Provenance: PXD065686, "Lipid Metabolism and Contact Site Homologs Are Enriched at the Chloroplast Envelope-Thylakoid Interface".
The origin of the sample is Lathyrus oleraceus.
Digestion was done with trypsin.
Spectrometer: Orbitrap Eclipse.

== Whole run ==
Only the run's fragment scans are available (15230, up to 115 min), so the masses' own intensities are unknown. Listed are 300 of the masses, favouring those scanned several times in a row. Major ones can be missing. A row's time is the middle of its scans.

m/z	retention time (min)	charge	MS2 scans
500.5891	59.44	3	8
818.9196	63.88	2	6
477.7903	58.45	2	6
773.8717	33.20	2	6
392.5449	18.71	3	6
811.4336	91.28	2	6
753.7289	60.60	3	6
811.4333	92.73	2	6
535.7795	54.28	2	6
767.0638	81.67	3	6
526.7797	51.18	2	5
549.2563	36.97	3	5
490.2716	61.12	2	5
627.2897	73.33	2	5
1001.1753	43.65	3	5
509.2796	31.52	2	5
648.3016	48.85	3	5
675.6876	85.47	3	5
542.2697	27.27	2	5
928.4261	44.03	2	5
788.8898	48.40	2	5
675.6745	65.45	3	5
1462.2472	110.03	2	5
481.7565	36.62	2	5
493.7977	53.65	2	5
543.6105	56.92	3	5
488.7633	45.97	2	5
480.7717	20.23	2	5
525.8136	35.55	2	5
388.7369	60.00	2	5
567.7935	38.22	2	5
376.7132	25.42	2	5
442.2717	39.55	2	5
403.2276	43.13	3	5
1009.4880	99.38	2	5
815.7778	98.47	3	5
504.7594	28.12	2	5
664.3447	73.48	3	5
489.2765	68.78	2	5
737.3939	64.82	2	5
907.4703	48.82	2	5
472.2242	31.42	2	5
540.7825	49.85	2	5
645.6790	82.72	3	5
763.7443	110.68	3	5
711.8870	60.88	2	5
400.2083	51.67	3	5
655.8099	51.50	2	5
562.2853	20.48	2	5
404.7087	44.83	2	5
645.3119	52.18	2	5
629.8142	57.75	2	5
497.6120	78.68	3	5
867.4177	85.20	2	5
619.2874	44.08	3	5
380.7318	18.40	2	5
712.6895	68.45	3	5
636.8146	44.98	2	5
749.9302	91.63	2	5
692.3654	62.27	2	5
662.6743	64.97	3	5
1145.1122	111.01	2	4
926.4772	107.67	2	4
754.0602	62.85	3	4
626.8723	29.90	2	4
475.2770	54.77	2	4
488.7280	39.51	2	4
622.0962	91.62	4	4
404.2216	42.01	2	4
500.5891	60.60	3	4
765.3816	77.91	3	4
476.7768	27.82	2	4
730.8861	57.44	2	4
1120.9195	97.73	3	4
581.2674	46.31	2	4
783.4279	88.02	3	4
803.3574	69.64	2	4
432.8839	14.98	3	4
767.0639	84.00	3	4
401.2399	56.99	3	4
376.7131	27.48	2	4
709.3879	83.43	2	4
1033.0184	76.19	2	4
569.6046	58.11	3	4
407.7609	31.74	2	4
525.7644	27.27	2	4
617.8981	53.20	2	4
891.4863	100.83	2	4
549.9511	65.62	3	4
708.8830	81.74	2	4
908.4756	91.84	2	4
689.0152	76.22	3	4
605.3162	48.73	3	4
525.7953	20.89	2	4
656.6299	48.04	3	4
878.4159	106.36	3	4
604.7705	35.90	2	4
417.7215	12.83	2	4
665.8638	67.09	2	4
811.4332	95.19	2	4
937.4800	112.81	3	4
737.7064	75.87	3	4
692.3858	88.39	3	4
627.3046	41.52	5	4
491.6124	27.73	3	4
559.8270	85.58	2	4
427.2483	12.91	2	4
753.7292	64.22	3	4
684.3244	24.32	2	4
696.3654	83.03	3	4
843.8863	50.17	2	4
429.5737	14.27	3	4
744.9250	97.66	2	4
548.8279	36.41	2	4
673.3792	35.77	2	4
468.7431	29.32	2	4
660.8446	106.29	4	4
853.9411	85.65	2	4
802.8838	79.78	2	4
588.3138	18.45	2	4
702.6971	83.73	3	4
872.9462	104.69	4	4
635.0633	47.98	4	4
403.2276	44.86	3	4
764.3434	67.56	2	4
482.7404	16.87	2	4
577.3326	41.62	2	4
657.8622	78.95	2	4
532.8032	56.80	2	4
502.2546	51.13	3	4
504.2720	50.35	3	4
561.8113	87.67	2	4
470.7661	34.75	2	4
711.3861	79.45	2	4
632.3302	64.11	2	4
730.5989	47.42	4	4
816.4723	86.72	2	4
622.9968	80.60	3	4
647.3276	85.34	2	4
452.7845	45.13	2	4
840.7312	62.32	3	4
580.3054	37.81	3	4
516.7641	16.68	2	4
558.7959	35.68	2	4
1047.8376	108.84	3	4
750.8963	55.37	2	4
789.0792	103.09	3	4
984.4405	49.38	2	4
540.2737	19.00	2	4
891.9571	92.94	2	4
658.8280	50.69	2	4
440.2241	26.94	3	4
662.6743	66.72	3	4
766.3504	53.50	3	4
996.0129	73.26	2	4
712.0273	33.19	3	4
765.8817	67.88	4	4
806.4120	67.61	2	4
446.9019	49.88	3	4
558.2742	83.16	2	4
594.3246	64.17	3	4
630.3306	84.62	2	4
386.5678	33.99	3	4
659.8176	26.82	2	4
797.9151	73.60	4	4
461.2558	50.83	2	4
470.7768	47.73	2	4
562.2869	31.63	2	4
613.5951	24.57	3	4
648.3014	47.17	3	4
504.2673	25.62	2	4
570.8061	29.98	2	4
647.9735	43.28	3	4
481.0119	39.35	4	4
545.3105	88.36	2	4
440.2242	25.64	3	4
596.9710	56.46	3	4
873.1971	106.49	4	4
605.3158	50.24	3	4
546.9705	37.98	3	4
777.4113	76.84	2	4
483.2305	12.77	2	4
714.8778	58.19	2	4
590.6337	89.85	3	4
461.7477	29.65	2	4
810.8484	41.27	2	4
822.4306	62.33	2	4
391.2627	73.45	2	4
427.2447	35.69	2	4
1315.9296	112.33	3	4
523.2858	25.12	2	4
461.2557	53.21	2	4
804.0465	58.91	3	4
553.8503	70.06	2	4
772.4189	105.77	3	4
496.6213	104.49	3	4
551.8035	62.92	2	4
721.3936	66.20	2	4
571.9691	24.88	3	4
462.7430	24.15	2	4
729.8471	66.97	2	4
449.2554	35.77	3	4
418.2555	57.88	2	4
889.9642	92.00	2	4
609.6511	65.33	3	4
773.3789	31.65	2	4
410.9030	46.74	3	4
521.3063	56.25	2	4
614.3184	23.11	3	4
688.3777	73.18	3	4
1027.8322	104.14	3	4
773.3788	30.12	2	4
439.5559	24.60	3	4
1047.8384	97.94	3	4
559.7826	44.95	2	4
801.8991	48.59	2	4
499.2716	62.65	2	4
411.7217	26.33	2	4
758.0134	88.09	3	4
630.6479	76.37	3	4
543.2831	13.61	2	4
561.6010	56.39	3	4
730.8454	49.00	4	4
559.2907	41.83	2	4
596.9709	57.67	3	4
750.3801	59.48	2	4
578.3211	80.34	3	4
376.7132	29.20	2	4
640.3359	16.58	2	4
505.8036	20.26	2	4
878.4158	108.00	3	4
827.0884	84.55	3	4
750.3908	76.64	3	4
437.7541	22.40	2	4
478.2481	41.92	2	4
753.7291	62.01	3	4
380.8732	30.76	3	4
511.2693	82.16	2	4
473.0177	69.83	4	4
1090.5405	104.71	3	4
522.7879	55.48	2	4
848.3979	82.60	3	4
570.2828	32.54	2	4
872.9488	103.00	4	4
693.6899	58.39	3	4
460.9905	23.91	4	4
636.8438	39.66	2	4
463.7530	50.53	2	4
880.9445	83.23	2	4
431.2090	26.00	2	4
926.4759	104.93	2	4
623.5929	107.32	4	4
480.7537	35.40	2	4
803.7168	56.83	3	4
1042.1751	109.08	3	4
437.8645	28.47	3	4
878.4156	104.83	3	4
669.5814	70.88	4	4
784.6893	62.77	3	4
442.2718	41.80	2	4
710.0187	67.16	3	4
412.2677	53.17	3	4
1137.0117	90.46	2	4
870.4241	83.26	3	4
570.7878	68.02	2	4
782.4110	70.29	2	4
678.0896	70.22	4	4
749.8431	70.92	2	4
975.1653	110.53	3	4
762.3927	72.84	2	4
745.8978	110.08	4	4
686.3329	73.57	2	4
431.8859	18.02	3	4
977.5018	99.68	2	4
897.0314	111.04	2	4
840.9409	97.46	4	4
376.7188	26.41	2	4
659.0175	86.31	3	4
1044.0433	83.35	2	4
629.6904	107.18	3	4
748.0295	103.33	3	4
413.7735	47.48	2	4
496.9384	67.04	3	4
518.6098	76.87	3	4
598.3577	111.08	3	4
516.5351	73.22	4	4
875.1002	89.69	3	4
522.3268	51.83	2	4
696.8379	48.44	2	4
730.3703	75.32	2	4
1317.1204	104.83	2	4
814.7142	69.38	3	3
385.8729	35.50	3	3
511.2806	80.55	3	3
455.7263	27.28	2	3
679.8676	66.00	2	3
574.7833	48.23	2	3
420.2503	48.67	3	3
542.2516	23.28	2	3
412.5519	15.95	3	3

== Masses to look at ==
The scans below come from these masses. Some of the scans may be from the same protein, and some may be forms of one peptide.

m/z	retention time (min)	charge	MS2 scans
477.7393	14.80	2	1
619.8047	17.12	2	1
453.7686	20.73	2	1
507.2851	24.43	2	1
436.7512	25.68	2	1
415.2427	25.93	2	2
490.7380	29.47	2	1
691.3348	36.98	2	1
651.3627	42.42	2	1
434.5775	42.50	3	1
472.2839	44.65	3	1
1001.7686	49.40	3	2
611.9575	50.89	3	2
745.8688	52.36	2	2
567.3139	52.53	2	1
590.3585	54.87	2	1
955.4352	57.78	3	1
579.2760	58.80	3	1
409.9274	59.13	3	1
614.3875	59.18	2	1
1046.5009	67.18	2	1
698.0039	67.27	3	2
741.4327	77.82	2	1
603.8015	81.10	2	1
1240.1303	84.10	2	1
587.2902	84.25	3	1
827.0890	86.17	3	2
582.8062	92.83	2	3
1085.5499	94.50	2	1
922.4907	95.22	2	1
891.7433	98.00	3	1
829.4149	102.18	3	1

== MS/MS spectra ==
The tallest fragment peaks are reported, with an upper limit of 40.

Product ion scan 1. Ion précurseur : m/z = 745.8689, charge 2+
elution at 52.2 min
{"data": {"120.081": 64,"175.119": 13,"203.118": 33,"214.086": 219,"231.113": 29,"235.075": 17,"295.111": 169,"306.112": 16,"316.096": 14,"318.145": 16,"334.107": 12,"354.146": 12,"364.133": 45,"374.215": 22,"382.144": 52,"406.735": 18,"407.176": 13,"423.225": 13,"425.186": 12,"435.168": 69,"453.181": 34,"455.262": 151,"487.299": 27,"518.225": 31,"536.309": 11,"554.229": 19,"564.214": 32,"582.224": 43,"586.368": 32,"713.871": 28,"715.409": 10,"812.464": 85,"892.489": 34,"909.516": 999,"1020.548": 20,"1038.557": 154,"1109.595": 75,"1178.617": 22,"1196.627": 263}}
Peak annotations:
  909.516 y8
  1196.627 y11
  295.111 b2
  1038.557 y9
  455.262 y8++
  812.464 y7
  1109.595 y10
  435.168 b4-H2O
  120.081 imm(F)
  382.144 b3
  364.133 b3-H2O
  582.224 b5
  892.489 y8-NH3
  453.181 b4
  586.368 y5
  564.214 b5-H2O
  518.225 b5-CH4SO
  231.113 b2-CH4SO
  713.871 parent-CH4SO++
  487.299 y4
  374.215 y3
  1178.617 y11-H2O
  1020.548 y9-H2O
  554.229 a5
  406.735 y7++
  235.075 int(M(+15.99)S)
  318.145 b3-CH4SO
  306.112 int(M(+15.99)SA)
  423.225 int(PPEV)
  175.119 y1
  354.146 a3
  425.186 a4
  536.309 int(PPEVI)
  715.409 y6
ID: FM(+15.99)SAEPPEVIQAR
Est. probability: 99%

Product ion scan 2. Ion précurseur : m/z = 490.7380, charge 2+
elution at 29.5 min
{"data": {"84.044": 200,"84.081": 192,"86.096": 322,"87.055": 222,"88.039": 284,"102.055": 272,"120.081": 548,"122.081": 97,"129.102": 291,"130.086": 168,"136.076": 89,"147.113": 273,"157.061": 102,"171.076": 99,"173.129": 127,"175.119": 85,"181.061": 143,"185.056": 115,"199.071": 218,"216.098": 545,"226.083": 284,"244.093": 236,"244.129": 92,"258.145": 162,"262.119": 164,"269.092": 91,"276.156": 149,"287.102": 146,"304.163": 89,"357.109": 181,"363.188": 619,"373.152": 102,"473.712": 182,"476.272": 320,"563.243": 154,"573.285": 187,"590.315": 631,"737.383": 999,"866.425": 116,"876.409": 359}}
Peak annotations:
  737.383 y6
  590.315 y5
  363.188 y3
  120.081 imm(F)
  216.098 a2
  86.096 imm(L/I)
  476.272 y4
  129.102 y1-H2O
  226.083 b2-H2O
  147.113 y1
  102.055 imm(E)
  244.093 b2
  87.055 a1
  84.044 imm(E-H2O)
  84.081 imm(K-NH3)
  573.285 y5-NH3
  130.086 y1-NH3
  262.119 int(FN)
  258.145 y2-H2O
  276.156 y2
  866.425 y7
  373.152 b3-H2O
ID: NEFNLSEK
Est. probability: 99%

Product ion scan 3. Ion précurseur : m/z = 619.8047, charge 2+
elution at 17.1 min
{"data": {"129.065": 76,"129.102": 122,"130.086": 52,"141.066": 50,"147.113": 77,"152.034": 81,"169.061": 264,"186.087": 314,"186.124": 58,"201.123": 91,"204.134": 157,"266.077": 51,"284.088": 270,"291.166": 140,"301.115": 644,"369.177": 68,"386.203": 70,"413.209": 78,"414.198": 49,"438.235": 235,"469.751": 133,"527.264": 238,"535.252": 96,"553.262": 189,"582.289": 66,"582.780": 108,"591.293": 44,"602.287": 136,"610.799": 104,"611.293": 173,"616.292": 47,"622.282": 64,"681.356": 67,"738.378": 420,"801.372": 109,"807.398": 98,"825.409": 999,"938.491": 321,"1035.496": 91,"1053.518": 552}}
Peak annotations:
  825.409 y8
  301.115 b3
  1053.518 y10
  738.378 y7
  938.491 y9
  186.087 b2
  284.088 b3-NH3
  169.061 b2-NH3
  527.264 y10++
  438.235 y4
  553.262 y5
  611.293 parent-NH3++
  204.134 y2
  291.166 y3
  469.751 y9++
  129.102 y1-H2O
  801.372 b8
  582.780 y11-NH3++
  610.799 parent-H2O++
  807.398 y8-H2O
  535.252 y5-H2O
  201.123 int(LS)
  413.209 y8++
  147.113 y1
  386.203 a4
  681.356 y6
  582.289 y11-H2O++
  186.124 y2-H2O
  130.086 y1-NH3
  414.198 b4
  591.293 y11++
ID: GQDLSGKDFSGK
Est. probability: 99%

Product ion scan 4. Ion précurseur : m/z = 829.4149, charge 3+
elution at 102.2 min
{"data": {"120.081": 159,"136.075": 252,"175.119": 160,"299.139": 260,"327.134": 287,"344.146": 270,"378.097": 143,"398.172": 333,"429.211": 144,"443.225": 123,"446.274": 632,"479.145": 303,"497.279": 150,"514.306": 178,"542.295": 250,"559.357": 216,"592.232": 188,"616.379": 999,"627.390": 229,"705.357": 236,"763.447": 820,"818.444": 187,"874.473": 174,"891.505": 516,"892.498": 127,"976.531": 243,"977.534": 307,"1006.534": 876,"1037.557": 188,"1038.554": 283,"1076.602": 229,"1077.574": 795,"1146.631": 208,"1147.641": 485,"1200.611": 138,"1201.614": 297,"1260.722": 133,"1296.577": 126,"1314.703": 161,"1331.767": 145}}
Peak annotations:
  616.379 y6
  1006.534 y9
  763.447 y7
  1077.574 y10
  446.274 y4
  891.505 y8
  479.145 int(TM(+15.99)DD)
  344.146 int(DDL)
  136.075 imm(Y)
  542.295 b5
  705.357 b6
  559.357 y5
  818.444 b7
  874.473 y8-NH3
  175.119 y1
  120.081 imm(F)
  429.211 b4
  378.097 int(M(+15.99)DD)
  1296.577 b11
  443.225 int(SNQL)
ID: VSNQLYLTM(+15.99)DDLADQFGIGTLR
Est. probability: 99%

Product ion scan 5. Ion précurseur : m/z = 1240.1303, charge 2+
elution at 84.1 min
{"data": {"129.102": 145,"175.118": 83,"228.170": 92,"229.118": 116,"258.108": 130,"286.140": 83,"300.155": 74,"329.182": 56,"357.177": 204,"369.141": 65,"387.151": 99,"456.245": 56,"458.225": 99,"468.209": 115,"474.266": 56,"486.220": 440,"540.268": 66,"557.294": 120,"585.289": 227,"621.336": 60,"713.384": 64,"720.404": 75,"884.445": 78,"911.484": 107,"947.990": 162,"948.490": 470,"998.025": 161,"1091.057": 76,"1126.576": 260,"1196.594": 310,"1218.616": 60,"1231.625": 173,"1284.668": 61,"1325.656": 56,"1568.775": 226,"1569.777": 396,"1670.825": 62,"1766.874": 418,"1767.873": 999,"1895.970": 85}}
Peak annotations:
  486.220 b5
  1766.874 y15
  1569.777 y13 isotope
  1196.594 y10
  585.289 b6
  1568.775 y13
  357.177 b4
  1231.625 parent-NH3++
  947.990 y16++
  258.108 int(EAG)
  557.294 a6
  229.118 b2
  468.209 b5-H2O
  911.484 b9
  387.151 int(EAGE)
  458.225 a5
  228.170 int(VK)
  175.118 y1
  286.140 int(GEV)
  720.404 y6
  300.155 b3
  713.384 b7
  621.336 y5
  329.182 a4
  474.266 y4
ID: VEAGEVKPTPFQPYSEVFGIER
Est. probability: 99%

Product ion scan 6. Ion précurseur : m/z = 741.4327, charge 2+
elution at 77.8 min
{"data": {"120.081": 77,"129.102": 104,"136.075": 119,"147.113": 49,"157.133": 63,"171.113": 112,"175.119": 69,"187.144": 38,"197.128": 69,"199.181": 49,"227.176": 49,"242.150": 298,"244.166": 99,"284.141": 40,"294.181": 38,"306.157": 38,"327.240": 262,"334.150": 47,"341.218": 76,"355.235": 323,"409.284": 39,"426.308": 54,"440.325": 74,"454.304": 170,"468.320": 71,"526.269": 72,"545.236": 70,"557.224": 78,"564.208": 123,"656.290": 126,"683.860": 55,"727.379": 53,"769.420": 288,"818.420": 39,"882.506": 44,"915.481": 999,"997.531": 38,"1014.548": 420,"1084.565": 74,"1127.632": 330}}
Peak annotations:
  915.481 y8
  1014.548 y9
  1127.632 y10
  355.235 b4
  242.150 b3
  327.240 a4
  656.290 int(PNSEEV)
  171.113 b2
  129.102 y1-H2O
  557.224 int(PNSEE)
  440.325 a5
  468.320 b5
  197.128 int(VP)
  199.181 int(II-CO)
  147.113 y1
  227.176 int(II)
  818.420 y7
ID: LGAIIVPNSEEVLK
Est. probability: 99%

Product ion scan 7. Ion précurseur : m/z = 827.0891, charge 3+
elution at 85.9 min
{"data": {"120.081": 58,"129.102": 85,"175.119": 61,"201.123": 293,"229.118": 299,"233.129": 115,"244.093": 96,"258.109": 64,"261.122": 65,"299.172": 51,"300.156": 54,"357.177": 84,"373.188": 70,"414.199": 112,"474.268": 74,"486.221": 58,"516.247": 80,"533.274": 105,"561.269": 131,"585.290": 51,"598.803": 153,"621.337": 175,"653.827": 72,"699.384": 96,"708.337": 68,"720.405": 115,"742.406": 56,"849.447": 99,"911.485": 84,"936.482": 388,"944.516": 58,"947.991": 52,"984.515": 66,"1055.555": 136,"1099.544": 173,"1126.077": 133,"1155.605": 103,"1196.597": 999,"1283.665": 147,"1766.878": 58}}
The same neutral mass as scan 5, in a different charge state, but 2 min later. Shared peaks include that scan's b9, y1, y4, y5, y6, y10, y15 and y16++.
Peak annotations:
  1196.597 y10
  936.482 y8
  229.118 b2
  201.123 a2
  621.337 y5
  1099.544 y9
  598.803 y10++
  1283.665 b12
  1126.077 y20++
  720.405 y6
  233.129 int(PY-CO)
  1155.605 b11
  849.447 y7
  911.485 b9
  357.177 b4
  474.268 y4
  653.827 y11-H2O++
  373.188 int(PFQ)
  261.122 int(PY)
  258.109 int(EAG)
  175.119 y1
  1766.878 y15
  486.221 b5
  120.081 imm(F)
  300.156 b3
  947.991 y16++
  585.290 b6
ID: VEAGEVKPTPFQPYSEVFGIER
Est. probability: 99%

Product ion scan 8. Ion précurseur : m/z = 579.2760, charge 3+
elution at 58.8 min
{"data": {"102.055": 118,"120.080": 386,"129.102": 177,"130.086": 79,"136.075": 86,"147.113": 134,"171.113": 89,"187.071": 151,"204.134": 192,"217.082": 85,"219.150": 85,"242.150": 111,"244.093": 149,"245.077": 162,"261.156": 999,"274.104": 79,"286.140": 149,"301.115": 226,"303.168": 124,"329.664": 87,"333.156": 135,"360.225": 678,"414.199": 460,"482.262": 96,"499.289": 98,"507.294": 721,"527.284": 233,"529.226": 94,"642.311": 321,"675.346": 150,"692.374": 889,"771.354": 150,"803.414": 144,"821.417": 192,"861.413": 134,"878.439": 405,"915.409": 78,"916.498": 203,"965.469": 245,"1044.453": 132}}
Peak annotations:
  261.156 y3
  692.374 y7
  507.294 y5
  360.225 y4
  414.199 b4
  878.439 y9
  120.080 imm(F)
  642.311 b6
  965.469 y10
  527.284 b5
  301.115 int(GDQ)
  204.134 y2
  821.417 y8
  129.102 y1-H2O
  245.077 int(DE)
  187.071 int(GE)
  675.346 y7-NH3
  771.354 b7
  244.093 int(DQ)
  286.140 b3
  803.414 y8-H2O
  333.156 int(NAF)
  861.413 y9-NH3
  147.113 y1
  1044.453 b10
  102.055 imm(E)
  242.150 int(QL)
  499.289 a5
  171.113 b2
  217.082 int(ES)
  130.086 y1-NH3
  274.104 int(ESG)
  915.409 b9
ID: IGDQLDESGENAFVGGK
Est. probability: 99%

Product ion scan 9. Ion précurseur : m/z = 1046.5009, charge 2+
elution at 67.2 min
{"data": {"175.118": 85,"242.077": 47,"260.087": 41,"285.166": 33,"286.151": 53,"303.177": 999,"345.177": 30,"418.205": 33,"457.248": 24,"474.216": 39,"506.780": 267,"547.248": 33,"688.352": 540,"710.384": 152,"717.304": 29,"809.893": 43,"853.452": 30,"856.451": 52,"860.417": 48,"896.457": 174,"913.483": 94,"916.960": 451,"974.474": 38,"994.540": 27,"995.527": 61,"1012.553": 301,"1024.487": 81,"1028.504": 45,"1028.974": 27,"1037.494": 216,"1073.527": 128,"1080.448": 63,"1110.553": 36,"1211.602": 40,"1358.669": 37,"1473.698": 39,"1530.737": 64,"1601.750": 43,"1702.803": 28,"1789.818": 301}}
Peak annotations:
  303.177 y2
  688.352 y11++
  916.960 y16++
  1789.818 b17
  1012.553 y8
  1037.494 parent-H2O++
  896.457 y7-NH3
  913.483 y7
  175.118 y1
  1080.448 b11
  995.527 y8-NH3
  286.151 y2-NH3
  860.417 y15++
  242.077 b3-H2O
  809.893 y14++
  1601.750 y14-NH3
  260.087 b3
  1211.602 y10-NH3
  1473.698 y12-NH3
  474.216 b5
  974.474 y17++
  1358.669 y11-NH3
  1110.553 y9-NH3
  285.166 y2-H2O
  547.248 y4
  418.205 y3
  717.304 b8
  1702.803 y15-NH3
  994.540 y8-H2O
ID: GSDITGADFTDVPLREDQR
Est. probability: 99%

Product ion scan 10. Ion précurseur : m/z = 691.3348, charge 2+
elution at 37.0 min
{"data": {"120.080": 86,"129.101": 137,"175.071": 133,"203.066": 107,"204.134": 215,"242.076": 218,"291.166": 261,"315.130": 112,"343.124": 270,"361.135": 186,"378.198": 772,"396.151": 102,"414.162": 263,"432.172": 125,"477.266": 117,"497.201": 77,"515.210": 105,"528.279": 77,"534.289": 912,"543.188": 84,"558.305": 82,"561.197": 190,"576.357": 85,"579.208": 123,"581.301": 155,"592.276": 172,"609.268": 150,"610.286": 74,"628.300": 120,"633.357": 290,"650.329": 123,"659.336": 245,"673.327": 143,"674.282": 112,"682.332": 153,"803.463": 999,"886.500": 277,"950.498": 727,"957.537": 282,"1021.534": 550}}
Peak annotations:
  803.463 y9
  534.289 y6
  378.198 y4
  950.498 y10
  1021.534 y11
  633.357 y7
  957.537 y11-CH4SO
  886.500 y10-CH4SO
  343.124 b4-H2O
  414.162 b5-H2O
  291.166 y3
  659.336 parent-CH4SO++
  242.076 b3-H2O
  204.134 y2
  561.197 b6-H2O
  361.135 b4
  581.301 y13-H2O++
  682.332 parent-H2O++
  129.101 y1-H2O
  175.071 a2
  432.172 b5
  579.208 b6
  477.266 y5
  674.282 b7-H2O
  203.066 b2
  515.210 b6-CH4SO
ID: DSGTAM(+15.99)LGVGVSSGK
Est. probability: 99%

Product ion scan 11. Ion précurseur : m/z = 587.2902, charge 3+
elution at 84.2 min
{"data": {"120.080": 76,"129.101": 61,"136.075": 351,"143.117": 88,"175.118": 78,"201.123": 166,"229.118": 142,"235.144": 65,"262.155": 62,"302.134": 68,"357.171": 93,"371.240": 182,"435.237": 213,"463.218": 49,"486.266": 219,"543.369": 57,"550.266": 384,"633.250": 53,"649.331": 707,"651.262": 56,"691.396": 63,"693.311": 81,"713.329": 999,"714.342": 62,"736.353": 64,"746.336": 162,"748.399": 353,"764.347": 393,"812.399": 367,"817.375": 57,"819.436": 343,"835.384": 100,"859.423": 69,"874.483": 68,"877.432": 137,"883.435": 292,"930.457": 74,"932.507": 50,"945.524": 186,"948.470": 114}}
Peak annotations:
  713.329 y5
  649.331 y11++
  764.347 b7
  550.266 y4
  812.399 y6
  748.399 y6-CH4SO
  136.075 imm(Y)
  819.436 y7-CH4SO
  883.435 y7
  486.266 y4-CH4SO
  435.237 y3
  371.240 y3-CH4SO
  201.123 int(DL-CO)
  746.336 b7-H2O
  229.118 int(DL)
  877.432 b8
  948.470 b9
  357.171 y5++
  143.117 a2
  693.311 b6
  175.118 y1
  930.457 b9-H2O
  859.423 b8-H2O
  302.134 int(TEA)
  736.353 a7
  463.218 b4
ID: LGYETEALAVYDLM(+15.99)R
Est. probability: 99%

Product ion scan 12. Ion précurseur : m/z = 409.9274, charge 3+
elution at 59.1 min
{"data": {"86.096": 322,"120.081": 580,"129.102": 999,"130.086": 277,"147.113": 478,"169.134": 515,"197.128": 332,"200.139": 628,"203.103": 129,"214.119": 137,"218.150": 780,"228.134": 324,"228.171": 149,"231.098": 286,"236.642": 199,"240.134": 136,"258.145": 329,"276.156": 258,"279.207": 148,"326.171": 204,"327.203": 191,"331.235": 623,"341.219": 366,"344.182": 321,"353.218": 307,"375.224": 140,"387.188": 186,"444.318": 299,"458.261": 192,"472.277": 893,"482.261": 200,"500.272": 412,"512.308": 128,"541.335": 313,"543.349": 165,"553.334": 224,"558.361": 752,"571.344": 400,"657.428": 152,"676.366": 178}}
Peak annotations:
  129.102 y1-H2O
  472.277 int(KTEL)
  218.150 y2
  558.361 y5
  200.139 y2-H2O
  331.235 y3
  147.113 y1
  571.344 b5
  341.219 int(NLL)
  86.096 imm(L/I)
  344.182 int(TEL)
  541.335 b10++
  444.318 y4
  130.086 y1-NH3
  553.334 b5-H2O
  326.171 int(TEL-H2O)
  458.261 b4
  327.203 int(LVN)
  543.349 a5
  657.428 y6
  228.171 b2
ID: VKTELVNLLAK
Est. probability: 99%

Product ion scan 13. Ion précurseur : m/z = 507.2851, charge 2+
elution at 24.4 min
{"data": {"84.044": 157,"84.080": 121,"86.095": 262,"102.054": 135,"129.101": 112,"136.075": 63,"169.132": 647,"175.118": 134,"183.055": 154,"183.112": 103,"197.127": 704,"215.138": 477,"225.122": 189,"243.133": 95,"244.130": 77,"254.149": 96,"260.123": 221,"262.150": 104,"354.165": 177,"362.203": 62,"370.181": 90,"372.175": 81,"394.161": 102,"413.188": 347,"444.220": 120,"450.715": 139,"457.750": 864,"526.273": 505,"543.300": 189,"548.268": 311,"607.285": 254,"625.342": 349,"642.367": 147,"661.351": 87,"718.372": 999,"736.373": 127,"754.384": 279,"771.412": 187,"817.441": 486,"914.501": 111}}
Peak annotations:
  718.372 y7
  457.750 y9++
  197.127 b2
  169.132 a2
  817.441 y8
  548.268 y5
  86.095 imm(L/I)
  84.044 imm(E-H2O)
  102.054 imm(E)
  84.080 imm(K-NH3)
  129.101 y1-H2O
  914.501 y9
  254.149 int(PVG)
  661.351 y6
  362.203 y3
ID: VPVGIGENTK
Est. probability: 99%

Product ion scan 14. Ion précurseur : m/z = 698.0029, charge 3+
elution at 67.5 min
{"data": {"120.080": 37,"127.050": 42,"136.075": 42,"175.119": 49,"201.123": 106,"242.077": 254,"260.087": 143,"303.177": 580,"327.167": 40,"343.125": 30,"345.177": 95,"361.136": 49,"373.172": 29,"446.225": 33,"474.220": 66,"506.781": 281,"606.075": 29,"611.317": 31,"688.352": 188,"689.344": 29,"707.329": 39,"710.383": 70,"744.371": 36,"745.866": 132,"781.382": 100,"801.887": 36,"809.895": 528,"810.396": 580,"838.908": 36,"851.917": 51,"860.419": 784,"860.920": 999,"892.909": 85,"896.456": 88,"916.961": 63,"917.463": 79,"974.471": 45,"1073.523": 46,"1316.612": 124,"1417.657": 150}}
Same neutral mass as scan 9, at another charge and at about the same time. The peaks in common include that scan's b5, y1, y2, y11++, y14++, y15++, y16++ and y17++.
Peak annotations:
  860.920 y15++ isotope
  860.419 y15++
  303.177 y2
  810.396 y14++ isotope
  809.895 y14++
  506.781 y8++
  242.077 b3-H2O
  688.352 y11++
  260.087 b3
  745.866 y12++
  781.382 y13++
  345.177 a4
  896.456 y7-NH3
  917.463 y16++ isotope
  474.220 b5
  916.961 y16++
  175.119 y1
  974.471 y17++
  127.050 b2-H2O
  120.080 imm(F)
  446.225 a5
  611.317 int(PLRED)
  373.172 b4
ID: GSDITGADFTDVPLREDQR
Est. probability: 99%

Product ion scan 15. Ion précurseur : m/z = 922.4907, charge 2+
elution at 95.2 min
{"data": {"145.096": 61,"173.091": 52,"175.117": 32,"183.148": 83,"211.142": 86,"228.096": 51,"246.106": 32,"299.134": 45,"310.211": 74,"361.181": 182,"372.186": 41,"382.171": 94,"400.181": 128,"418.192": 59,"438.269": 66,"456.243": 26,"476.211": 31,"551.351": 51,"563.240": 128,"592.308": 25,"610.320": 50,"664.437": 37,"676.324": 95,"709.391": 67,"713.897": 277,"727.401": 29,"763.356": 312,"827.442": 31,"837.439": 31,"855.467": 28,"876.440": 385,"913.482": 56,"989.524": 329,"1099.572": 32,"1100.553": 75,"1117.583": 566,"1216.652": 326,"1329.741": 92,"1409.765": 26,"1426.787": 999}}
Peak annotations:
  1426.787 y13
  1117.583 y10
  876.440 y8
  989.524 y9
  1216.652 y11
  763.356 y7
  713.897 y13++
  361.181 y3
  400.181 b5-H2O
  563.240 y5
  676.324 y6
  1329.741 y12
  211.142 int(PL)
  183.148 int(PL-CO)
  1100.553 y10-NH3
  310.211 int(PLV)
  709.391 b8-H2O
  438.269 int(PLVQ)
  145.096 a2
  418.192 b5
  913.482 parent-H2O++
  173.091 b2
  228.096 int(SGT-H2O)
  551.351 int(PLVQI)
  610.320 b7-H2O
  299.134 b4-H2O
  664.437 int(PLVQIL)
  1099.572 y10-H2O
  175.117 y1
  246.106 int(SGT)
  476.211 y4
  837.439 b9-H2O
  827.442 y16-H2O++
  727.401 b8
  1409.765 y13-NH3
ID: TASGTPLVQILSLSDGER
Est. probability: 99%

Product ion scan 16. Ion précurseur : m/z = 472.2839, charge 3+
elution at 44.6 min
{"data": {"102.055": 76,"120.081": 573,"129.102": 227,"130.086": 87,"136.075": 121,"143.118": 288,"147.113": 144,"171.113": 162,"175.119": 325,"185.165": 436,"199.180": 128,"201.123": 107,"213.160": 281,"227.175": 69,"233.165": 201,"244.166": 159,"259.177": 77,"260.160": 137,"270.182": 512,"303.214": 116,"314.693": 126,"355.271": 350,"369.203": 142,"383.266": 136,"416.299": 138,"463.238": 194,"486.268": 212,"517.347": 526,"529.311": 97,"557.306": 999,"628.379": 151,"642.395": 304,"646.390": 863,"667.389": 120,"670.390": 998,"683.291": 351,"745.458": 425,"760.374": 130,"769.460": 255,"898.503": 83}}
Peak annotations:
  557.306 b5
  670.390 b6
  646.390 y5
  517.347 y4
  185.165 int(IV-CO)
  745.458 y6
  175.119 y1
  642.395 a6
  213.160 int(IV)
  769.460 b7
  486.268 b4
  628.379 y5-H2O
  416.299 y3
  314.693 y5-H2O++
  303.214 y2
  529.311 a5
  898.503 b8
  259.177 y4++
  102.055 imm(E)
ID: TRVEAIVETIKR
Est. probability: 99%

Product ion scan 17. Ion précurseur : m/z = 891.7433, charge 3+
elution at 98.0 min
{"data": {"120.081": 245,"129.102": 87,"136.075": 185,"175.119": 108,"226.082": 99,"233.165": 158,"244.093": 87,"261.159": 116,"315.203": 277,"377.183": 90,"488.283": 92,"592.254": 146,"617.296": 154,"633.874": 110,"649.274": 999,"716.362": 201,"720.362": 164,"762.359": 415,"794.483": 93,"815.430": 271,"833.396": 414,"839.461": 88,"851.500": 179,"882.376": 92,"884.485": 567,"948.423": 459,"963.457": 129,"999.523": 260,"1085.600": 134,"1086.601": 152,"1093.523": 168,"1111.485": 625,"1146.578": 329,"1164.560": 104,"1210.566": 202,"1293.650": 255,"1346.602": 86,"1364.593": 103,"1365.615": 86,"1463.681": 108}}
Peak annotations:
  649.274 y5
  1111.485 y9
  948.423 y8
  762.359 y6
  833.396 y7
  120.081 imm(F)
  1210.566 y10
  716.362 int(PEKFDV)
  136.075 imm(Y)
  617.296 int(PEKFD)
  592.254 y4
  963.457 y16++
  175.119 y1
  1463.681 b12
  1364.593 b11
  226.082 b2-H2O
  244.093 b2
  1346.602 b11-H2O
ID: ENFEDLPEKFDVVYDAIGQC(+57.02)ER
Est. probability: 99%

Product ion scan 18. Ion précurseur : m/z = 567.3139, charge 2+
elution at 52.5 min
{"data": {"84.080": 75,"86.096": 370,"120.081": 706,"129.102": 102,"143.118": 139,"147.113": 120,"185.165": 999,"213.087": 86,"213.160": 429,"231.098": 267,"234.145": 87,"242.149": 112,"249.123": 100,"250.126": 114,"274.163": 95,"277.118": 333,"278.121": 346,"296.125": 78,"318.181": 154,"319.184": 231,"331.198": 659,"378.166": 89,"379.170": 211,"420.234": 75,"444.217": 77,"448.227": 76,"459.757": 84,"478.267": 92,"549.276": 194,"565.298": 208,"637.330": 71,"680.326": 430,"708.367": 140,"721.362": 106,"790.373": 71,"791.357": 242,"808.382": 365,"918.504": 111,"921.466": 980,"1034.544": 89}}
Peak annotations:
  185.165 a2
  921.466 y8
  120.081 imm(F)
  331.198 y3
  680.326 y6
  213.160 b2
  86.096 imm(L/I)
  808.382 y7
  791.357 y7-NH3
  565.298 y5
  147.113 y1
  242.149 int(LQ)
  129.102 y1-H2O
  478.267 y4
  1034.544 y9
  234.145 y2
  84.080 imm(K-NH3)
  790.373 y7-H2O
ID: VILQDSFPSK
Est. probability: 99%

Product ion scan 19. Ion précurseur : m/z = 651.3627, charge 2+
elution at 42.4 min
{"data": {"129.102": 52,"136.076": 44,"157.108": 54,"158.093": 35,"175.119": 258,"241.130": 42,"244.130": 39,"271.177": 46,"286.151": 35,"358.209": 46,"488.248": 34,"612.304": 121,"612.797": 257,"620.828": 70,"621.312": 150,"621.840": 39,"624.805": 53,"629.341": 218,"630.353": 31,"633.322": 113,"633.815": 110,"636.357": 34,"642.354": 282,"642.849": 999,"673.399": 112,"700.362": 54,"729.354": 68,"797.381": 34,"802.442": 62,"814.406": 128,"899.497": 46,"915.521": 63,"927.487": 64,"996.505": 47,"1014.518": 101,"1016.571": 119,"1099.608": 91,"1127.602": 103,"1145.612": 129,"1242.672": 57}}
Peak annotations:
  642.849 parent-NH3++
  642.354 parent-H2O++
  175.119 y1
  1145.612 y10
  814.406 b7
  612.304 b5-NH3
  1016.571 y9
  673.399 y6
  1127.602 b10
  1014.518 b9
  1099.608 a10
  927.487 b8
  915.521 y8
  802.442 y7
  700.362 b6
  157.108 y1-H2O
  996.505 b9-H2O
  899.497 a8
  271.177 y2-NH3
  358.209 y3-NH3
  286.151 b2
  158.093 y1-NH3
  797.381 b7-NH3
ID: RETIEANLSLR
Est. probability: 99%

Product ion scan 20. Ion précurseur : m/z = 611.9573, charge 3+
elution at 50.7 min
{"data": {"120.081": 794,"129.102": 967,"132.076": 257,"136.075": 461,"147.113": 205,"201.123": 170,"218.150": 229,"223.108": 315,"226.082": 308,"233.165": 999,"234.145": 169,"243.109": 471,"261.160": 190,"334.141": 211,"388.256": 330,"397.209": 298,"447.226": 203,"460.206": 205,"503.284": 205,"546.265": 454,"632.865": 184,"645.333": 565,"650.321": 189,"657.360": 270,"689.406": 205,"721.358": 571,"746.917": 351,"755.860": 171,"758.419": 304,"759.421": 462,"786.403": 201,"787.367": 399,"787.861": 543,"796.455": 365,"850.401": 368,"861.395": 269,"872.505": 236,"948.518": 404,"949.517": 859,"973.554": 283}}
Peak annotations:
  233.165 a2
  129.102 y1-H2O
  120.081 imm(F)
  721.358 y7
  136.075 imm(Y)
  787.367 y14++
  850.401 y8
  388.256 y4
  657.360 y7-CH4SO
  218.150 y2
  460.206 int(TDKD)
  147.113 y1
  503.284 y5
  786.403 y8-CH4SO
  261.160 b2
  650.321 y6
  201.123 y2-NH3
ID: LFTDKDTYEAM(+15.99)DGLAK
Est. probability: 99%

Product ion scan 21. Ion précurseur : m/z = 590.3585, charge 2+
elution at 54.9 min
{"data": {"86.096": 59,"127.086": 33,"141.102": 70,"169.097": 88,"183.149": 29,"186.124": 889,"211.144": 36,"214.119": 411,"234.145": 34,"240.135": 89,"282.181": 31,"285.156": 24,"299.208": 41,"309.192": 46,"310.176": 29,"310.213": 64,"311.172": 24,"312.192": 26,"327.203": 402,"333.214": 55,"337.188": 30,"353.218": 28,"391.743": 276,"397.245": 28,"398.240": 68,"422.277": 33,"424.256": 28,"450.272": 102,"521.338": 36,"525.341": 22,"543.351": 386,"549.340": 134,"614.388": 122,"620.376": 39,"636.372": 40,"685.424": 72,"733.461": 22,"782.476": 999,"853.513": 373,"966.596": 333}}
Peak annotations:
  782.476 y8
  186.124 a2
  214.119 b2
  327.203 b3
  543.351 y5
  853.513 y9
  966.596 y10
  391.743 y8++
  549.340 int(PAAPIV)
  614.388 y6
  450.272 int(PAAPI)
  240.135 int(APA)
  169.097 int(AP)
  685.424 y7
  141.102 int(AP-CO)
  398.240 b4
  310.213 int(PIV)
  86.096 imm(L/I)
  333.214 y3
  309.192 b3-H2O
  299.208 a3
  211.144 int(PI)
  234.145 y2
  282.181 int(LAP)
  337.188 int(PAAP)
  310.176 b3-NH3
  183.149 int(PI-CO)
  353.218 int(LAPA)
  397.245 int(PIVS)
  311.172 int(APAA)
  525.341 y5-H2O
ID: NVLAPAAPIVSK
Est. probability: 99%

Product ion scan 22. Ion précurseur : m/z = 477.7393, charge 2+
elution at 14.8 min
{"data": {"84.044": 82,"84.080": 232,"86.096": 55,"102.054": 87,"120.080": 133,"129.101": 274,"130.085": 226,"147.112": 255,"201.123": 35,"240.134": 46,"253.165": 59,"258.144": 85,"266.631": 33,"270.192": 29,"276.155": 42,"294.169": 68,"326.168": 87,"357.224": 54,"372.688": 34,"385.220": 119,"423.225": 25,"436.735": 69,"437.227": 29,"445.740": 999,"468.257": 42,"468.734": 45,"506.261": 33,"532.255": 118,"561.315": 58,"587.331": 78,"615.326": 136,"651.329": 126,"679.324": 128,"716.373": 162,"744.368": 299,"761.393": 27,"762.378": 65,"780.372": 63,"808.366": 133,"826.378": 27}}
Peak annotations:
  445.740 parent-CH4SO++
  744.368 b6-CH4SO
  129.101 y1-H2O
  147.112 y1
  84.080 imm(K-NH3)
  130.085 y1-NH3
  615.326 b5-CH4SO
  120.080 imm(F)
  808.366 b6
  679.324 b5
  651.329 a5
  385.220 b3
  532.255 b4
  102.054 imm(E)
  258.144 y2-H2O
  84.044 imm(E-H2O)
  780.372 a6
  253.165 b2-NH3
  86.096 imm(L/I)
  357.224 a3
  468.734 parent-H2O++
  468.257 b4-CH4SO
  276.155 y2
  266.631 b4++
  506.261 y4-CH4SO
  270.192 b2
  423.225 y3
ID: IRDM(+15.99)FEK
Est. probability: 99%

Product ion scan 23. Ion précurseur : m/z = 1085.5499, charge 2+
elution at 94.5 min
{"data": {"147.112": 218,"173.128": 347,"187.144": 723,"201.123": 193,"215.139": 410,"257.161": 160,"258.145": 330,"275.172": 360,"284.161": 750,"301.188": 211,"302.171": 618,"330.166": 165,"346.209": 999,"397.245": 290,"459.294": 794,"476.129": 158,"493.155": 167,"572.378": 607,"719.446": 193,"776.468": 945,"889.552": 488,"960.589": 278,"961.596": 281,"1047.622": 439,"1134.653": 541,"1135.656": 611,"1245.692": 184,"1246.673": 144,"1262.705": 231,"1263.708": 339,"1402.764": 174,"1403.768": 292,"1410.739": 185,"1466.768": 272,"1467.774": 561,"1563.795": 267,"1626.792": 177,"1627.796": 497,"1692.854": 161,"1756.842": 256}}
Peak annotations:
  346.209 y3
  776.468 y7
  459.294 y4
  284.161 b3-H2O
  187.144 a2
  302.171 b3
  1135.656 y11 isotope
  572.378 y5
  1134.653 y11
  889.552 y8
  1047.622 y10
  215.139 b2
  275.172 y2
  173.128 int(IS-CO)
  1263.708 y12 isotope
  258.145 y2-NH3
  1403.768 y14-CH4SO isotope
  397.245 b4-H2O
  961.596 y9 isotope
  960.589 y9
  1466.768 y14
  1262.705 y12
  147.112 y1
  201.123 int(IS)
  719.446 y6
  1245.692 y12-NH3
  1626.792 y15
  1402.764 y14-CH4SO
  493.155 int(C(+57.02)GM(+15.99)Q)
  330.166 int(SIE)
  257.161 y2-H2O
ID: TISIEC(+57.02)GM(+15.99)QSSALGFLLAQK
Est. probability: 99%

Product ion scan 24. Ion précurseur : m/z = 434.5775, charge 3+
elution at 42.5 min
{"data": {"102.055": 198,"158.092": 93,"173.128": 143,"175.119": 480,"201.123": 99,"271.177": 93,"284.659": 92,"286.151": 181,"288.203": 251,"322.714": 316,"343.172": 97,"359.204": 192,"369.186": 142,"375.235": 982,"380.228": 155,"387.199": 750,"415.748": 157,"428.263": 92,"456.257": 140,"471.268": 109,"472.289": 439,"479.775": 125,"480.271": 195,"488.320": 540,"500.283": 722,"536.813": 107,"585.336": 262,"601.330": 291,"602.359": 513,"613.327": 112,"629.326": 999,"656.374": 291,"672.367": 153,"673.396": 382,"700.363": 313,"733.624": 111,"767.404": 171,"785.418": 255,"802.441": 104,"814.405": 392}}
The same neutral mass as scan 19, at another charge and at about the same time. The peaks in common include that scan's b2, b6, b7, y1, y6 and y7.
Peak annotations:
  629.326 b5
  375.235 y3
  387.199 b3
  500.283 b4
  488.320 y4
  602.359 y5
  175.119 y1
  472.289 a4
  814.405 b7
  673.396 y6
  700.363 b6
  656.374 y6-NH3
  601.330 a5
  585.336 y5-NH3
  785.418 y7-NH3
  288.203 y2
  102.055 imm(E)
  359.204 a3
  286.151 b2
  672.367 a6
  173.128 int(LS-CO)
  369.186 b3-H2O
  802.441 y7
  201.123 int(LS)
  158.092 y1-NH3
  271.177 y2-NH3
ID: RETIEANLSLR
Est. probability: 99%

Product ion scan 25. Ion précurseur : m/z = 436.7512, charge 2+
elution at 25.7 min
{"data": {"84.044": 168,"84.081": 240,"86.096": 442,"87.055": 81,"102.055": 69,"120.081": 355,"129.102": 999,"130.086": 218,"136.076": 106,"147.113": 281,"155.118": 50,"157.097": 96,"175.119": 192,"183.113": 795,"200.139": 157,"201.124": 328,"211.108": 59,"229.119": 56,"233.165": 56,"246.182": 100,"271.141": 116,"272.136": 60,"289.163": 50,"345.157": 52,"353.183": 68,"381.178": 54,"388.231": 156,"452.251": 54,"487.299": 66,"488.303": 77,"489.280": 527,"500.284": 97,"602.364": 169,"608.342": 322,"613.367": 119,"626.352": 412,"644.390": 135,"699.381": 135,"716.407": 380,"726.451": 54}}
Peak annotations:
  129.102 a2
  183.113 int(TV-H2O)
  489.280 y4
  86.096 imm(L/I)
  716.407 y6
  201.124 int(TV)
  175.119 y1
  602.364 y5
  388.231 y3
  699.381 y6-NH3
  271.141 b3
  157.097 b2
  87.055 imm(N)
  272.136 y2-NH3
  289.163 y2
ID: GVNLTVNR
Est. probability: 99%

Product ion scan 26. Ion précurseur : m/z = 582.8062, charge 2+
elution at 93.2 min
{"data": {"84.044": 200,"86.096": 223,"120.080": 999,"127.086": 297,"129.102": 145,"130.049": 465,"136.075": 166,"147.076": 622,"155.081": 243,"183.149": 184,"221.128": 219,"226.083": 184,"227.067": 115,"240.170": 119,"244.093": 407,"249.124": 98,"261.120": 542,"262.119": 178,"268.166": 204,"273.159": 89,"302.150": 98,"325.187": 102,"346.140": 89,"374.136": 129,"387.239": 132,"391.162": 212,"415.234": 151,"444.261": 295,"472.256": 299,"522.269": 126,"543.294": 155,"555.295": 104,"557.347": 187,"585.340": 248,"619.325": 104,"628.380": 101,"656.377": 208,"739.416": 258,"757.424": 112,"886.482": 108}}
Peak annotations:
  120.080 imm(F)
  147.076 y1
  261.120 y2
  130.049 y1-NH3
  244.093 y2-NH3
  472.256 b5
  127.086 a2
  444.261 a5
  739.416 b8-H2O
  585.340 b6
  155.081 b2
  86.096 imm(L/I)
  221.128 int(TF-CO)
  391.162 y3-NH3
  656.377 b7
  268.166 b3
  84.044 imm(Q-NH3)
  557.347 a6
  262.119 int(FN)
  415.234 int(PIGF)
  240.170 a3
  757.424 b8
  886.482 b9-H2O
  325.187 b4
  628.380 a7
  249.124 int(TF)
ID: GPIGFIATFNQ
Est. probability: 99%

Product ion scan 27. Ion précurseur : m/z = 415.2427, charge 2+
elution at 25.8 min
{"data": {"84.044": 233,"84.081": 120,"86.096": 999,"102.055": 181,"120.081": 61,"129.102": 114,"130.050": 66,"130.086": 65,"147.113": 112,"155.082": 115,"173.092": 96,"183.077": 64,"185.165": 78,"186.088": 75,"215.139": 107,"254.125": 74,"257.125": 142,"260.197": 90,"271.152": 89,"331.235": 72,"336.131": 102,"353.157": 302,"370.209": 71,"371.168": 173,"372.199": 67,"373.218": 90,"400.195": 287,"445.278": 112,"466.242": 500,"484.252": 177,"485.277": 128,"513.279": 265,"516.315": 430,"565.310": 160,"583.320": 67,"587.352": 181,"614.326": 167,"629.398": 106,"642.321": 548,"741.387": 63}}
Peak annotations:
  86.096 imm(L/I)
  516.315 y5
  84.044 imm(E-H2O)
  102.055 a1
  257.125 int(ANA)
  84.081 imm(K-NH3)
  129.102 y1-H2O
  445.278 y4
  147.113 y1
  629.398 y6
  173.092 a2
  260.197 y2
  331.235 y3
  370.209 int(AIAN)
  130.086 y1-NH3
  183.077 b2-H2O
ID: EAIANALK
Est. probability: 98%

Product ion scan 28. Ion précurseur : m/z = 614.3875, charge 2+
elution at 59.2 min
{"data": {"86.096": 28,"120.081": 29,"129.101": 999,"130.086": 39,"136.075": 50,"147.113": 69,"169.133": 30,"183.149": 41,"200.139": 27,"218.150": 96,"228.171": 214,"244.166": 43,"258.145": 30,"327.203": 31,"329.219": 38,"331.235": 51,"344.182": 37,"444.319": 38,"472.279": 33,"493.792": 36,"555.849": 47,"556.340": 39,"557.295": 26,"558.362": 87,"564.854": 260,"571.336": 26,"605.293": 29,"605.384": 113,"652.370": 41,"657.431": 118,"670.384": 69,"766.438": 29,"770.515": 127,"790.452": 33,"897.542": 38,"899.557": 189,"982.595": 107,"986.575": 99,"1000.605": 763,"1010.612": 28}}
Same neutral mass as scan 12, at another charge and at about the same time. Recurring here: scan 12's b2, y1, y2, y3, y4, y5 and y6.
Peak annotations:
  129.101 y1-H2O
  1000.605 y9
  564.854 y10++
  228.171 b2
  899.557 y8
  770.515 y7
  657.431 y6
  605.384 parent-H2O++
  982.595 y9-H2O
  218.150 y2
  558.362 y5
  147.113 y1
  331.235 y3
  555.849 y10-H2O++
  130.086 y1-NH3
  556.340 y10-NH3++
  329.219 b3
  897.542 b8
  444.319 y4
  344.182 int(TEL)
  472.279 int(KTEL)
  327.203 int(LVN)
  86.096 imm(L/I)
  200.139 y2-H2O
ID: VKTELVNLLAK
Est. probability: 99%

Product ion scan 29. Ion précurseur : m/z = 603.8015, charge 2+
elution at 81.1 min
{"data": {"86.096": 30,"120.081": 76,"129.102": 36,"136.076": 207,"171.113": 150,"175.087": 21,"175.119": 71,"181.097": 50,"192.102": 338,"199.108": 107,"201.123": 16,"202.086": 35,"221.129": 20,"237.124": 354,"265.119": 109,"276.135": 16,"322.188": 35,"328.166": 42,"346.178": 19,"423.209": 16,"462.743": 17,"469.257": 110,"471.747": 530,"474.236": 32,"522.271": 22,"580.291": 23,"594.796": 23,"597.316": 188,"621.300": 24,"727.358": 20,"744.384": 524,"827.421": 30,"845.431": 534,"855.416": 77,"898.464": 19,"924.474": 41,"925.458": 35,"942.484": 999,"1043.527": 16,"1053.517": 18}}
Peak annotations:
  942.484 y7
  845.431 y6
  471.747 y7++
  744.384 y5
  237.124 a2
  136.076 imm(Y)
  597.316 y4
  171.113 int(TP-CO)
  469.257 y3
  265.119 b2
  199.108 int(TP)
  120.081 imm(F)
  175.119 y1
  181.097 int(TP-H2O)
  328.166 int(PTF-H2O)
  924.474 y7-H2O
  322.188 y2
  925.458 y7-NH3
  474.236 int(PTFQ)
  827.421 y6-H2O
  621.300 int(PTFQF)
  580.291 y4-NH3
  594.796 parent-H2O++
  522.271 y8++
  727.358 y5-NH3
  346.178 int(PTF)
  462.743 y7-H2O++
  1043.527 y8
  276.135 int(FQ)
ID: YTPTFQFFR
Est. probability: 99%

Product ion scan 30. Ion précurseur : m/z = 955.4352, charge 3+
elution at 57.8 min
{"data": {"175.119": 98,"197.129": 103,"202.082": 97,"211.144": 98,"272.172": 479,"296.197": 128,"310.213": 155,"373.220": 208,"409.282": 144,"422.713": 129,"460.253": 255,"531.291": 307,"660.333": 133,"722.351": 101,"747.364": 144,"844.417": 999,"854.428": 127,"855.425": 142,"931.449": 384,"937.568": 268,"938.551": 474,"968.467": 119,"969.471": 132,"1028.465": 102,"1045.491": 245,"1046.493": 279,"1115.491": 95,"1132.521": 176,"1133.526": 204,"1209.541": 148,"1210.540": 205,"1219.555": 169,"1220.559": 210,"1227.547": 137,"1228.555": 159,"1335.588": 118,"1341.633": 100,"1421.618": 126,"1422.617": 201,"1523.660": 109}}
Peak annotations: none
ID: unassigned

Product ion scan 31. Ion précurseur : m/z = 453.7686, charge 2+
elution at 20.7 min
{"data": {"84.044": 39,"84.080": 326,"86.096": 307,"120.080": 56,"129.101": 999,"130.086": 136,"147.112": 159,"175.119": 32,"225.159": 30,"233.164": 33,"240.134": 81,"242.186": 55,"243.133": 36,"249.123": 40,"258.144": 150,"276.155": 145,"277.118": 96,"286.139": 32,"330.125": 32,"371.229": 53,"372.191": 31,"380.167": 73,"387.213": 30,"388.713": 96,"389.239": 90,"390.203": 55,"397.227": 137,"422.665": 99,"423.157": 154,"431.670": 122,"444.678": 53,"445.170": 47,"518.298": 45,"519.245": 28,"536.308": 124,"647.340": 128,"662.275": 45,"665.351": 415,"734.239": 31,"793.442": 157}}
Peak annotations:
  129.101 y1-H2O
  665.351 y5
  84.080 imm(K-NH3)
  86.096 imm(L/I)
  147.112 y1
  793.442 y6
  258.144 y2-H2O
  276.155 y2
  397.227 y6++
  130.086 y1-NH3
  647.340 y5-H2O
  536.308 y4
  277.118 int(EF)
  388.713 y6-NH3++
  389.239 y3
  120.080 imm(F)
  242.186 b2
  390.203 int(EFI)
  371.229 b3
  518.298 b4
  249.123 int(EF-CO)
  84.044 imm(E-H2O)
  243.133 int(IE)
  372.191 int(EFI-H2O)
  225.159 b2-NH3
  519.245 int(EFIE)
ID: LKEFIEK
Est. probability: 99%

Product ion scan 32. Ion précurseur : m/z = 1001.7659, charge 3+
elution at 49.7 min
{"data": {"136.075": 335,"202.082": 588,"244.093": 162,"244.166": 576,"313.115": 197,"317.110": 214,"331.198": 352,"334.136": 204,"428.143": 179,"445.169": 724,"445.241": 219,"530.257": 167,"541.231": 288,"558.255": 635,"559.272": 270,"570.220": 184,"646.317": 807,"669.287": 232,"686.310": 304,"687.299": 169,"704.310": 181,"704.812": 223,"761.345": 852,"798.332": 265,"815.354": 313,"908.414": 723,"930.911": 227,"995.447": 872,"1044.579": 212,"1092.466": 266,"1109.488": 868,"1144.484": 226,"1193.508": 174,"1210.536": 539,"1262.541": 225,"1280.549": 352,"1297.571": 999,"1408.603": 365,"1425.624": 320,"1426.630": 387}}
Peak annotations: none
ID: no peptide assigned

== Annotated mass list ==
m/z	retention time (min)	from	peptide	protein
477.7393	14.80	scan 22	IRDM(+15.99)FEK	SIR
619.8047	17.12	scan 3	GQDLSGKDFSGK	Thylakoid lumenal 15 kDa protein 1, chloroplastic (A0A9D4WT81)
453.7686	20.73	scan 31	LKEFIEK	SIR
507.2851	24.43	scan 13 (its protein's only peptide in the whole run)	VPVGIGENTK	Glucose-1-phosphate adenylyltransferase (A0A9D5AJT3) (rests on one peptide)
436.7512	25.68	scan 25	GVNLTVNR	ABC transporter I member 6 (A0A9D4VGH4)
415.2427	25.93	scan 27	EAIANALK	ftsZ
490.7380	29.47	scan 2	NEFNLSEK	DNA gyrase subunit A, chloroplastic/mitochondrial (A0A9D4W3W8)
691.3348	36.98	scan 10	DSGTAM(+15.99)LGVGVSSGK	ftsZ
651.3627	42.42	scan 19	RETIEANLSLR	atpE
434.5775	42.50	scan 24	RETIEANLSLR	atpE
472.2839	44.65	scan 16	TRVEAIVETIKR	atpE
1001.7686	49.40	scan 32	unknown	-
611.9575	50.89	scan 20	LFTDKDTYEAM(+15.99)DGLAK	SIR
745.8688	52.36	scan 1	FM(+15.99)SAEPPEVIQAR	SIR
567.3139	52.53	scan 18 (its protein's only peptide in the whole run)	VILQDSFPSK	Ubiquinol oxidase (A0A9D5BP38) (rests on one peptide)
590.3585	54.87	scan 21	NVLAPAAPIVSK	SIR
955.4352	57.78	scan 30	unknown	-
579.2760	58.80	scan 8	IGDQLDESGENAFVGGK	DUF3119 family protein (A0A9D4X9G4)
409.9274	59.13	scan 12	VKTELVNLLAK	ATP-dependent Clp protease proteolytic subunit (A0A9D4XE19)
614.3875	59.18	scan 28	VKTELVNLLAK	ATP-dependent Clp protease proteolytic subunit (A0A9D4XE19)
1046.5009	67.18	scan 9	GSDITGADFTDVPLREDQR	Thylakoid lumenal 15 kDa protein 1, chloroplastic (A0A9D4WT81)
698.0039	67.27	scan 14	GSDITGADFTDVPLREDQR	Thylakoid lumenal 15 kDa protein 1, chloroplastic (A0A9D4WT81)
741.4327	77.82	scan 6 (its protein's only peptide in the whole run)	LGAIIVPNSEEVLK	Acyl-activating enzyme 16 (A0A9D4ZWQ7) (rests on one peptide)
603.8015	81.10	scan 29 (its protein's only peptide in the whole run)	YTPTFQFFR	Thioredoxin domain-containing protein (A0A9D4XQW7) (rests on one peptide)
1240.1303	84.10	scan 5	VEAGEVKPTPFQPYSEVFGIER	Chlorophyll a-b binding protein, chloroplastic (A0A9D5AGK9)
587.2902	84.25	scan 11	LGYETEALAVYDLM(+15.99)R	ATP-dependent Clp protease proteolytic subunit (A0A9D4XE19)
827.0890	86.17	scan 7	VEAGEVKPTPFQPYSEVFGIER	Chlorophyll a-b binding protein, chloroplastic (A0A9D5AGK9)
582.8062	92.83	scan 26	GPIGFIATFNQ	Chlorophyll a-b binding protein, chloroplastic (A0A9D5AGK9)
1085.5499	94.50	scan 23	TISIEC(+57.02)GM(+15.99)QSSALGFLLAQK	Sodium/pyruvate cotransporter bass2 (A0A9D5ALA9)
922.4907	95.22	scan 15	TASGTPLVQILSLSDGER	DNA gyrase subunit A, chloroplastic/mitochondrial (A0A9D4W3W8)
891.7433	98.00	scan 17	ENFEDLPEKFDVVYDAIGQC(+57.02)ER	Enoyl reductase (ER) domain-containing protein (A0A9D4XEI3)
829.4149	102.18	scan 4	VSNQLYLTM(+15.99)DDLADQFGIGTLR	SIR

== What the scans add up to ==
- Scans 1, 4, 20, 21, 22 and 31: 6 peptides of Sulfite reductase [ferredoxin], chloroplastic (SIR, Q75NZ0). These scans cover residues 134-155, 196-207, 240-252, 519-525, 622-628 and 643-658 of its 685 residues.
- Scans 2 and 15: 2 peptides of DNA gyrase subunit A, chloroplastic/mitochondrial (KIW84_061240, A0A9D4W3W8). These scans cover residues 504-511 and 672-689 of its 942 residues.
- Scans 3, 9 and 14: 2 peptides of Thylakoid lumenal 15 kDa protein 1, chloroplastic (KIW84_053625, A0A9D4WT81). These scans cover residues 90-101 and 176-194 of its 219 residues.
- Scans 5, 7 and 26: 2 peptides of Chlorophyll a-b binding protein, chloroplastic (KIW84_053733, A0A9D5AGK9). These scans cover residues 115-136 and 267-277 of its 277 residues.
- Scans 10 and 27: 2 peptides of FtsZ protein (ftsZ, O65875). These scans cover residues 140-147 and 273-287 of its 423 residues.
- Scans 11, 12 and 28: 2 peptides of ATP-dependent Clp protease proteolytic subunit (KIW84_042322, A0A9D4XE19). These scans cover residues 160-174 and 238-248 of its 303 residues.
- Scans 16, 19 and 24: 2 peptides of ATP synthase epsilon chain, chloroplastic (atpE, P05039). These scans cover residues 110-120 and 124-135 of its 137 residues.